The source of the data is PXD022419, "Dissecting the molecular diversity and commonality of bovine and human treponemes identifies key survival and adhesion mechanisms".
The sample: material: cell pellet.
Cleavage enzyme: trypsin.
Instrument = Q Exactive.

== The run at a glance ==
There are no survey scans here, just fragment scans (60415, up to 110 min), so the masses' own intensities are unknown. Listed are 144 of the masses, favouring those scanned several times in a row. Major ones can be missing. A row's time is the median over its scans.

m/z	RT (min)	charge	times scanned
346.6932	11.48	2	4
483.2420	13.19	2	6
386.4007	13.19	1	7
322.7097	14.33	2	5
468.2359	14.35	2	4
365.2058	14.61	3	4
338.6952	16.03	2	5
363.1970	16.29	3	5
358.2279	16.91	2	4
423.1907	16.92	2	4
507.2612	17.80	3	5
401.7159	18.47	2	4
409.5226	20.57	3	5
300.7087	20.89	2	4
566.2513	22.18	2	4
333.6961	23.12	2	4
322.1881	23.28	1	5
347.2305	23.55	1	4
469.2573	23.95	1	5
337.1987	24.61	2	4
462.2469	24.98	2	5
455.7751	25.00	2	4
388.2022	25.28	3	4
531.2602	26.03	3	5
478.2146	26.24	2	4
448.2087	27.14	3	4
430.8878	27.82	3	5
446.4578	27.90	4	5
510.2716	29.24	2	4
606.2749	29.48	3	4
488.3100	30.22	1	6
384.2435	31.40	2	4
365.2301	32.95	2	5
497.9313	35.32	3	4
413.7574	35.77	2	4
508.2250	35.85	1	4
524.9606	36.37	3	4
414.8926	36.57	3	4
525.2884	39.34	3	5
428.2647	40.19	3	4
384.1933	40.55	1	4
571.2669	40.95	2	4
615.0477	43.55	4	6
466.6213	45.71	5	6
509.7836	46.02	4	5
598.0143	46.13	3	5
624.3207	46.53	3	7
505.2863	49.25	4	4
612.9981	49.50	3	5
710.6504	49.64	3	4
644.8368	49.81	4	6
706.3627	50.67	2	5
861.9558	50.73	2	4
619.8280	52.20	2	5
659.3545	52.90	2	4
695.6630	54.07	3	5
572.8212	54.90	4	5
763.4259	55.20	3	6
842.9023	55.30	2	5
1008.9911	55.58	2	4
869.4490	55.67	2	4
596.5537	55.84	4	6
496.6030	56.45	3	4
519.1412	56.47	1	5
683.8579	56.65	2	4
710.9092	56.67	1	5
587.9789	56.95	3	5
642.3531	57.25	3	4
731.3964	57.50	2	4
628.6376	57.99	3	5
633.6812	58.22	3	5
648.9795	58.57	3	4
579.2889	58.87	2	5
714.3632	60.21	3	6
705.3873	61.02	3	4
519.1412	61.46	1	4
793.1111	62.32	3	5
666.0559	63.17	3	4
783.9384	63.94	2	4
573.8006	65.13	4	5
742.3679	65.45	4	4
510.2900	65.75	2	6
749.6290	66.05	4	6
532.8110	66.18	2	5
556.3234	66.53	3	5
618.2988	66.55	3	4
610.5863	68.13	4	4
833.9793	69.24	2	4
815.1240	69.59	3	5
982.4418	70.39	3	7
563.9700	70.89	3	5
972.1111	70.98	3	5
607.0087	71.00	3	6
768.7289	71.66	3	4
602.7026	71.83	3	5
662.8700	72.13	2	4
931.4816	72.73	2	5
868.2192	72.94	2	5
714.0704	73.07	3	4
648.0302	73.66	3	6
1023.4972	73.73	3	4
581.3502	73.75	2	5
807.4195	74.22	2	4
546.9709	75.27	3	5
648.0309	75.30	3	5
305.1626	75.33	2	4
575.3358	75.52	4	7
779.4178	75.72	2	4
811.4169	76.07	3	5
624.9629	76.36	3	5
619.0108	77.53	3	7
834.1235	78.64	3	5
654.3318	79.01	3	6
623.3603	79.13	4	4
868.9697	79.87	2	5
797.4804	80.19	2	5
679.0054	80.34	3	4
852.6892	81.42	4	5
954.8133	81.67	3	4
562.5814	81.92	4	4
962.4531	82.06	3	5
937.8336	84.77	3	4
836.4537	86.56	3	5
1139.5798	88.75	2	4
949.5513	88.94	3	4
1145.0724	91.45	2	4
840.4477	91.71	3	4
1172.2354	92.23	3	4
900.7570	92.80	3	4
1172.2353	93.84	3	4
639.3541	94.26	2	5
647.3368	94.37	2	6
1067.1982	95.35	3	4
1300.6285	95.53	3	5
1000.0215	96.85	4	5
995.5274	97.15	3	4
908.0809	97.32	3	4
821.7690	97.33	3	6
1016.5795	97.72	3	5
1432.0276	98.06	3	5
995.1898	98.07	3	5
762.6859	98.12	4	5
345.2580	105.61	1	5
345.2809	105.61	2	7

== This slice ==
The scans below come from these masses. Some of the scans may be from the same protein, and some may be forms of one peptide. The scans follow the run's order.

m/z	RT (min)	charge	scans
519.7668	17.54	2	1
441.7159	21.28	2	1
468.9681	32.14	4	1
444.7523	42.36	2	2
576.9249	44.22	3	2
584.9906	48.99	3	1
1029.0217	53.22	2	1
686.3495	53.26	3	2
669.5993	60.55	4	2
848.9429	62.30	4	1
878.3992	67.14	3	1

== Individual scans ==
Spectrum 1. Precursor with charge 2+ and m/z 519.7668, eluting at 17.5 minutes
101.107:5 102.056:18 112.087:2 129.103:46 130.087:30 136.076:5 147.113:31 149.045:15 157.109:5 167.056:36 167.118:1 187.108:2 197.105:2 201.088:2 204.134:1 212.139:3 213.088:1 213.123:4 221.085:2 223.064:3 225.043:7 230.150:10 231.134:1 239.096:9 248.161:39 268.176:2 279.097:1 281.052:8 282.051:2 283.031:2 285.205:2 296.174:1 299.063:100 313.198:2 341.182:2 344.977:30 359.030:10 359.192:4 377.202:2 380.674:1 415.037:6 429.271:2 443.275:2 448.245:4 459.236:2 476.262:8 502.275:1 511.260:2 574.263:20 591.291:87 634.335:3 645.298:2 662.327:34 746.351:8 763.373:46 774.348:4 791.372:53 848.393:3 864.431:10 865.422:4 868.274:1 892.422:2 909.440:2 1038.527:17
Best hit: RGVYDAETK, 99%
Annotated peaks: 147.113 [y1], 248.161 [y2], 377.202 [y3], 448.245 [y4], 313.198 [b3], 476.262 [b4], 591.291 [b5], 662.327 [b6], 791.372 [b7], 892.422 [b8], 129.103 [y1-H2O], 130.087 [y1-NH3], 230.150 [y2-H2O], 231.134 [y2-NH3], 359.192 [y3-H2O], 197.105 [b2-NH3], 296.174 [b3-NH3], 459.236 [b4-NH3], 574.263 [b5-NH3], 645.298 [b6-NH3], 774.348 [b7-NH3], 285.205 [a3], 634.335 [a6], 763.373 [a7], 511.260 [parent-NH3^2+], 1038.527 [parent], 201.088 [internal-AE], 279.097 [internal-YD], 101.107 [K immonium], 102.056 [E immonium], 112.087 [R-NH3 immonium], 136.076 [Y immonium]

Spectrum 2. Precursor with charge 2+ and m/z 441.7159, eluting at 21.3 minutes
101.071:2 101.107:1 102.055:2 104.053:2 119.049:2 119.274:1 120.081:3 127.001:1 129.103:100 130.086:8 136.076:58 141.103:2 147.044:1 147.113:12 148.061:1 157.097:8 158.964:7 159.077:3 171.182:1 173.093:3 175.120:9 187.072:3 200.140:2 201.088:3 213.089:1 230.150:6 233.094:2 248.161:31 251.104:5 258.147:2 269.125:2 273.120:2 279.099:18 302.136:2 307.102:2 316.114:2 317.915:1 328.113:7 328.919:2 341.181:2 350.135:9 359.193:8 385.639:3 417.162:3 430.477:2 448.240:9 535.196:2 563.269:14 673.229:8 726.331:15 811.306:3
Relative to scan 1, the neutral mass is about 156.10 Da lighter. The peaks in common include that scan's y1, y2 and y4. Shifted by that mass: that scan's b3 to 157.097 (b2 here).
Best hit: GVYDAETK, 98%
Annotated peaks: 147.113 [y1], 248.161 [y2], 448.240 [y4], 563.269 [y5], 726.331 [y6], 157.097 [b2], 130.086 [y1-NH3], 230.150 [y2-H2O], 359.193 [y3-H2O], 129.103 [a2], 159.077 [internal-DA-CO], 173.093 [internal-AE-CO], 187.072 [internal-DA], 201.088 [internal-AE], 251.104 [internal-YD-CO], 279.099 [internal-YD], 302.136 [internal-AET], 316.114 [internal-DAE], 350.135 [internal-YDA], 417.162 [internal-DAET], 101.107 [K immonium], 102.055 [E immonium], 136.076 [Y immonium]

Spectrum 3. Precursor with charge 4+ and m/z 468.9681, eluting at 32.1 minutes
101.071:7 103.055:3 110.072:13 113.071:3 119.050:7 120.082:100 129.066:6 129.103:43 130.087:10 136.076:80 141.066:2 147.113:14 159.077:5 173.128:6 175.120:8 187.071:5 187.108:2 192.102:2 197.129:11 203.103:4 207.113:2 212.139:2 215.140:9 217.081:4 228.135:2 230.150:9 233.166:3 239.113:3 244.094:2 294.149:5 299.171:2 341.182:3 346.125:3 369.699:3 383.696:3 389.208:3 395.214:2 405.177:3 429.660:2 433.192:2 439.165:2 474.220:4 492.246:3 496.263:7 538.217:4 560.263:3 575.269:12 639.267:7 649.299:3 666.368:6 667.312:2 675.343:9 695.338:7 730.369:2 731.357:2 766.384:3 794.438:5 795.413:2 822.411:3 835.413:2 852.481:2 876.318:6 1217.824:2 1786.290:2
Best hit: KTHNEGVFSAYTDEM[+15.9949]K, 90%
Annotated peaks: 147.113 [y1], 294.149 [y2], 538.217 [y4], 639.267 [y5], 230.150 [b2], 667.312 [b6], 766.384 [b7], 383.696 [b7^2+], 129.103 [y1-H2O], 130.087 [y1-NH3], 405.177 [y3-H2O], 474.220 [y4-CH4SO], 575.269 [y5-CH4SO], 212.139 [b2-H2O], 649.299 [b6-H2O], 141.066 [internal-SA-H2O], 159.077 [internal-SA], 187.071 [internal-EG], 217.081 [internal-TD], 239.113 [internal-TH], 244.094 [internal-NE], 346.125 [internal-TDE], 110.072 [H immonium], 120.082 [F immonium], 136.076 [Y immonium]

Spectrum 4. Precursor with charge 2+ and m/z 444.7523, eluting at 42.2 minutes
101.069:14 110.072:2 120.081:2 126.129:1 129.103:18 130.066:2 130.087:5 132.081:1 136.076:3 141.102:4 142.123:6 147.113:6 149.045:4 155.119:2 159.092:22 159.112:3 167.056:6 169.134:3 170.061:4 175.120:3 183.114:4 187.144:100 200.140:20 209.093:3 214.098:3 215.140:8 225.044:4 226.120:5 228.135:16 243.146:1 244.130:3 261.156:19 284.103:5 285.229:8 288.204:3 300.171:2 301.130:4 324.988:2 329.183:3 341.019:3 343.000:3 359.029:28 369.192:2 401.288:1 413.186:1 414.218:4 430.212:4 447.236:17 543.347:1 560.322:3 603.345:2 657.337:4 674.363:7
Best hit: TLNIWNK, 99%
Annotated peaks: 147.113 [y1], 261.156 [y2], 447.236 [y3], 560.322 [y4], 674.363 [y5], 215.140 [b2], 329.183 [b3], 129.103 [y1-H2O], 130.087 [y1-NH3], 243.146 [y2-H2O], 244.130 [y2-NH3], 430.212 [y3-NH3], 657.337 [y5-NH3], 187.144 [a2], 200.140 [internal-LN-CO], 228.135 [internal-LN], 300.171 [internal-IW], 301.130 [internal-WN], 159.092 [W immonium]

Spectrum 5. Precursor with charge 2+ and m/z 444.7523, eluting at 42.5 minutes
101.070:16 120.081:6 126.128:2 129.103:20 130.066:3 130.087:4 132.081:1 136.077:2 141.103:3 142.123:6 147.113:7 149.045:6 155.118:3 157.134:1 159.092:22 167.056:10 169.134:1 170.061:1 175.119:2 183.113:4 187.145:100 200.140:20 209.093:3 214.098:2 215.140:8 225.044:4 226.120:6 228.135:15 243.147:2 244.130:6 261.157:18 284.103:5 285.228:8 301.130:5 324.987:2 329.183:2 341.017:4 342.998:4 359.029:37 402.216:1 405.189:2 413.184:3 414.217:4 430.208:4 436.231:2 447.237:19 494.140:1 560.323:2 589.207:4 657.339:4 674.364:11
The same precursor as scan 4 and at about the same time. The peaks in common include scan 4's b2, b3, y1, y2, y3, y4 and y5.
Best hit: TLNIWNK, 99%
Annotated peaks: 147.113 [y1], 261.157 [y2], 447.237 [y3], 560.323 [y4], 674.364 [y5], 215.140 [b2], 329.183 [b3], 129.103 [y1-H2O], 130.087 [y1-NH3], 243.147 [y2-H2O], 244.130 [y2-NH3], 430.208 [y3-NH3], 657.339 [y5-NH3], 187.145 [a2], 200.140 [internal-LN-CO], 228.135 [internal-LN], 301.130 [internal-WN], 414.217 [internal-NIW], 159.092 [W immonium]

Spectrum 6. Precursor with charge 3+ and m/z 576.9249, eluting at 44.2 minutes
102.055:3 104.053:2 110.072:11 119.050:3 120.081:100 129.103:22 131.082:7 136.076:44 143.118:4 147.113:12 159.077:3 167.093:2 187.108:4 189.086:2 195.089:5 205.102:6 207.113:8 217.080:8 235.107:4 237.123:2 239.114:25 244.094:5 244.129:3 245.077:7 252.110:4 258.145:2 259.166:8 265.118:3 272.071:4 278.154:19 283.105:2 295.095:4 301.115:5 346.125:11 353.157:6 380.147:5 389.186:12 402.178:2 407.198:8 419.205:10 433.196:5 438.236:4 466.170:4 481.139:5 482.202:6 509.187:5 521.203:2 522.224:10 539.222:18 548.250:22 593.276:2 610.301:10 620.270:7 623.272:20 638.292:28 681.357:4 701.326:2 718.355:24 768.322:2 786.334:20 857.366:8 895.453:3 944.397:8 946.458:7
Best hit: THNEGVFSAYTDEMK, 99%
Annotated peaks: 147.113 [y1], 278.154 [y2], 407.198 [y3], 522.224 [y4], 623.272 [y5], 786.334 [y6], 857.366 [y7], 944.397 [y8], 239.114 [b2], 353.157 [b3], 482.202 [b4], 539.222 [b5], 638.292 [b6], 129.103 [y1-H2O], 389.186 [y3-H2O], 131.082 [internal-SA-CO], 159.077 [internal-SA], 189.086 [internal-TD-CO], 207.113 [internal-FS-CO], 217.080 [internal-TD], 235.107 [internal-FS], 237.123 [internal-YT-CO], 244.094 [internal-NE], 245.077 [internal-DE], 252.110 [internal-HN], 265.118 [internal-YT], 283.105 [internal-NEG-H2O], 301.115 [internal-NEG], 346.125 [internal-TDE], 380.147 [internal-YTD], 509.187 [internal-YTDE], 102.055 [E immonium], 104.053 [M immonium], 110.072 [H immonium], 120.081 [F immonium], 136.076 [Y immonium]

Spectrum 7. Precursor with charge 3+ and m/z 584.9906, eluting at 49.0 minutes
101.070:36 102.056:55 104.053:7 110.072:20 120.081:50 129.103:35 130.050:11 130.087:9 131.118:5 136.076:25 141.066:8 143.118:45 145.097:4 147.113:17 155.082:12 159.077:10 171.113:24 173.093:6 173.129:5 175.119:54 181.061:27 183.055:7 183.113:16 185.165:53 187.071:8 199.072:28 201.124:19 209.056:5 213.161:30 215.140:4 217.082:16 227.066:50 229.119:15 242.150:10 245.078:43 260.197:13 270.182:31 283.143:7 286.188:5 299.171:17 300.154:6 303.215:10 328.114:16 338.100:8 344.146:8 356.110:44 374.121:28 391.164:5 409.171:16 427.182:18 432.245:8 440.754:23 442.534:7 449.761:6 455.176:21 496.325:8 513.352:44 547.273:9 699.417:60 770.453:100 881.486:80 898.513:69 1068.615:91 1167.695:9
Best hit: EDEVIVGLQADAPLKR, 99%
Annotated peaks: 175.119 [y1], 303.215 [y2], 513.352 [y4], 699.417 [y6], 770.453 [y7], 898.513 [y8], 449.761 [y8^2+], 1068.615 [y10], 1167.695 [y11], 245.078 [b2], 374.121 [b3], 286.188 [y2-NH3], 496.325 [y4-NH3], 881.486 [y8-NH3], 440.754 [y8-H2O^2+], 227.066 [b2-H2O], 356.110 [b3-H2O], 455.176 [b4-H2O], 102.056 [a1], 217.082 [a2], 143.118 [internal-GL-CO], 159.077 [internal-AD-CO], 171.113 [internal-GL], 185.165 [internal-VI-CO], 187.071 [internal-AD], 201.124 [internal-EV-CO], 213.161 [internal-VI], 229.119 [internal-EV], 242.150 [internal-LQ], 270.182 [internal-IVG], 299.171 [internal-GLQ], 344.146 [internal-DEV], 101.070 [Q immonium]

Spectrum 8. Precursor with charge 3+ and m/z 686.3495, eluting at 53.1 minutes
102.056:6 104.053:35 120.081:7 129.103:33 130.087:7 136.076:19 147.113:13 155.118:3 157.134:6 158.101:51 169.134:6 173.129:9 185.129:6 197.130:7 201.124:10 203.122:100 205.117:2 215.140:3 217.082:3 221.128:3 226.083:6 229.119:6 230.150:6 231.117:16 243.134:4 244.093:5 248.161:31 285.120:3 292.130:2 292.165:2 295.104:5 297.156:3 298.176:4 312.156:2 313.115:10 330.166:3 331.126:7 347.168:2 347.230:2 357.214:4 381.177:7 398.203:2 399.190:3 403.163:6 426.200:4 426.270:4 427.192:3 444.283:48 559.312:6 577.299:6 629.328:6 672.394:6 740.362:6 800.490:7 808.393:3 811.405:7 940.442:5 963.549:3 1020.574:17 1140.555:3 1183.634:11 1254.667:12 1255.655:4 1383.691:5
Best hit: MVENSLEAYGYKLDPVTK, 99%
Annotated peaks: 147.113 [y1], 248.161 [y2], 347.230 [y3], 444.283 [y4], 559.312 [y5], 672.394 [y6], 800.490 [y7], 963.549 [y8], 1020.574 [y9], 1183.634 [y10], 1254.667 [y11], 231.117 [b2], 129.103 [y1-H2O], 130.087 [y1-NH3], 230.150 [y2-H2O], 426.270 [y4-H2O], 203.122 [a2], 169.134 [internal-PV-CO], 173.129 [internal-SL-CO], 197.130 [internal-PV], 201.124 [internal-SL], 215.140 [internal-LE-CO], 226.083 [internal-EN-H2O], 229.119 [internal-VE], 243.134 [internal-LE], 244.093 [internal-EN], 292.130 [internal-AYG], 292.165 [internal-YK], 298.176 [internal-PVT], 312.156 [internal-DPV], 313.115 [internal-ENS-H2O], 330.166 [internal-SLE], 331.126 [internal-ENS], 357.214 [internal-KLD], 102.056 [E immonium], 104.053 [M immonium], 136.076 [Y immonium]

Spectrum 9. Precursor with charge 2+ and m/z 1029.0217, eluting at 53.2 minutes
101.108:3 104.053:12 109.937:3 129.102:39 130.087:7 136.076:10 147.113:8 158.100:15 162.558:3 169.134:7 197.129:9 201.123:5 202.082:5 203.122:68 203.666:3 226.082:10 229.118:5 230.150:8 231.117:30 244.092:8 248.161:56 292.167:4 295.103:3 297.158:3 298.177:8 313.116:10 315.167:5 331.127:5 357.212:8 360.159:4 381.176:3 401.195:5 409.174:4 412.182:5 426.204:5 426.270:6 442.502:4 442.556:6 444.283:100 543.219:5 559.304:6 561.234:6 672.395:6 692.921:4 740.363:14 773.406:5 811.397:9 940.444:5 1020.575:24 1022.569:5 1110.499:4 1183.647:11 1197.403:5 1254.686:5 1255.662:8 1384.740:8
Same neutral mass as scan 8, at another charge and at about the same time. Recurring here: that scan's y1, y2, y4, y5, y6, y9, y10 and y11.
Best hit: MVENSLEAYGYKLDPVTK, 99%
Annotated peaks: 147.113 [y1], 248.161 [y2], 444.283 [y4], 559.304 [y5], 672.395 [y6], 1020.575 [y9], 1183.647 [y10], 1254.686 [y11], 231.117 [b2], 360.159 [b3], 561.234 [b5], 129.102 [y1-H2O], 130.087 [y1-NH3], 230.150 [y2-H2O], 426.270 [y4-H2O], 543.219 [b5-H2O], 203.122 [a2], 169.134 [internal-PV-CO], 197.129 [internal-PV], 201.123 [internal-SL], 202.082 [internal-NS], 226.082 [internal-EN-H2O], 229.118 [internal-VE], 244.092 [internal-EN], 292.167 [internal-YK], 297.158 [internal-NSL-H2O], 298.177 [internal-PVT], 313.116 [internal-ENS-H2O], 315.167 [internal-NSL], 331.127 [internal-ENS], 357.212 [internal-KLD], 101.108 [K immonium], 104.053 [M immonium], 136.076 [Y immonium]

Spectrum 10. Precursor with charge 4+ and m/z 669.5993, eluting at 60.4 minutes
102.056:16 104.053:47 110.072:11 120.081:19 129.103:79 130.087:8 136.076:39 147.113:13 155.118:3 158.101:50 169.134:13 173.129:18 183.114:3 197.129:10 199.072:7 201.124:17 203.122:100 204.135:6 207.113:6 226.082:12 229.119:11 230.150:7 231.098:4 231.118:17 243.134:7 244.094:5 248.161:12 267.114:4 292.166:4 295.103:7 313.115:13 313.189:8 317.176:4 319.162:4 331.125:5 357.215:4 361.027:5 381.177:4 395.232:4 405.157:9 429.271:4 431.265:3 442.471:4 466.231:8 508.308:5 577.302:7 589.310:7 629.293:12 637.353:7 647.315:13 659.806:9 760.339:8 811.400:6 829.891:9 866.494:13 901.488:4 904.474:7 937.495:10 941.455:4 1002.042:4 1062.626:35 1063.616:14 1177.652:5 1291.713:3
Compared with scan 9, the neutral mass is about 618.34 Da heavier. Recurring here: scan 9's b2, y1 and y2. Moved by the same mass: scan 9's y4 to 1062.626 (y9 here), y5 to 1177.652 (y10 here).
Best hit: MVENSLEAYGYKLDPVTKEIFTK, 90%
Annotated peaks: 147.113 [y1], 248.161 [y2], 395.232 [y3], 508.308 [y4], 637.353 [y5], 866.494 [y7], 1062.626 [y9], 1177.652 [y10], 901.488 [y15^2+], 231.118 [b2], 129.103 [y1-H2O], 130.087 [y1-NH3], 230.150 [y2-H2O], 203.122 [a2], 169.134 [internal-PV-CO], 173.129 [internal-SL-CO], 183.114 [internal-SL-H2O], 197.129 [internal-PV], 201.124 [internal-SL], 226.082 [internal-EN-H2O], 229.119 [internal-VE], 243.134 [internal-LE], 244.094 [internal-EN], 292.166 [internal-YK], 313.115 [internal-ENS-H2O], 331.125 [internal-ENS], 357.215 [internal-KLD], 102.056 [E immonium], 104.053 [M immonium], 120.081 [F immonium], 136.076 [Y immonium]

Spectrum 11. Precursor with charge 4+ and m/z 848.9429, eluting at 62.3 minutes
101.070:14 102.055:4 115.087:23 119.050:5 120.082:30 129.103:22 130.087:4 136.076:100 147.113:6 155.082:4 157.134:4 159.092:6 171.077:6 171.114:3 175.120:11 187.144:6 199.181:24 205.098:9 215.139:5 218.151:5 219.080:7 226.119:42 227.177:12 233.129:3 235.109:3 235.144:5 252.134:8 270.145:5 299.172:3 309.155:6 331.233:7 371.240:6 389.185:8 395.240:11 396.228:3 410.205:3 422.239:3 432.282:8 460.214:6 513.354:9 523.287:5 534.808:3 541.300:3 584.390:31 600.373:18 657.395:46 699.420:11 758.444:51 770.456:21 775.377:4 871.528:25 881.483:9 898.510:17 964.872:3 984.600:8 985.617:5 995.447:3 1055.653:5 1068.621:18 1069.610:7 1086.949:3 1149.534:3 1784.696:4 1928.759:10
Compared with scan 7, this peptide measures about 1639.79 Da heavier. Recurring here: that scan's y1, y4, y6, y7, y8 and y10.
Best hit: YPQGIDTYGPGYISKEDEVIVGLQADAPLKR, 90%
Annotated peaks: 175.120 [y1], 513.354 [y4], 584.390 [y5], 699.420 [y6], 770.456 [y7], 898.510 [y8], 1068.621 [y10], 534.808 [y10^2+], 389.185 [b3], 775.377 [b7], 995.447 [b9], 1149.534 [b11], 881.483 [y8-NH3], 233.129 [a2], 299.172 [internal-QGI], 396.228 [internal-PQGI], 102.055 [E immonium], 136.076 [Y immonium]

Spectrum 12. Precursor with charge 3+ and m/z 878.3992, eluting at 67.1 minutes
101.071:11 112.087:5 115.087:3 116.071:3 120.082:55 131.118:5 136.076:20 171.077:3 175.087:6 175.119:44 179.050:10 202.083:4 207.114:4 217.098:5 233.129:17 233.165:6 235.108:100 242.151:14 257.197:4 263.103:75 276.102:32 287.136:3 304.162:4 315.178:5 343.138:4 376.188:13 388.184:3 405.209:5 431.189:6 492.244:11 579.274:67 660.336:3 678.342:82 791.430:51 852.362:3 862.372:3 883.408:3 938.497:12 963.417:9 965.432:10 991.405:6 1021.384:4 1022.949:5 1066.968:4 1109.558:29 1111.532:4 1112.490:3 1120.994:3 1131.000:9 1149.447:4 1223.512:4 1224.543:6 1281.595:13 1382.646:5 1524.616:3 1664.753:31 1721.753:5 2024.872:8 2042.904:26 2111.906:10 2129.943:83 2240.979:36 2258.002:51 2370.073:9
Best hit: not identified

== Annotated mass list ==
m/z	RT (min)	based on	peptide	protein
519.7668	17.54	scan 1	RGVYDAETK	pflB
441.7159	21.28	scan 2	GVYDAETK	pflB
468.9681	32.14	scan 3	KTHNEGVFSAYTDEM[+15.9949]K	pflB
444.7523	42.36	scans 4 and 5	TLNIWNK	pflB
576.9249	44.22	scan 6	THNEGVFSAYTDEMK	pflB
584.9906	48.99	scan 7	EDEVIVGLQADAPLKR	pflB
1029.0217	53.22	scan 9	MVENSLEAYGYKLDPVTK	pflB
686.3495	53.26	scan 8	MVENSLEAYGYKLDPVTK	pflB
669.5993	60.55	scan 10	MVENSLEAYGYKLDPVTKEIFTK	pflB
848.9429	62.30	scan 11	YPQGIDTYGPGYISKEDEVIVGLQADAPLKR	pflB
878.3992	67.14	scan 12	unknown	-

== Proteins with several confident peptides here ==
- Scans 1, 2, 3, 4, 5, 6, 7, 8, 9, 10 and 11: 9 peptides of Formate acetyltransferase (pflB, A0AAE6IX37, Treponema phagedenis). These scans cover residues 47-53, 64-103, 113-135 and 138-153 of its 746 residues.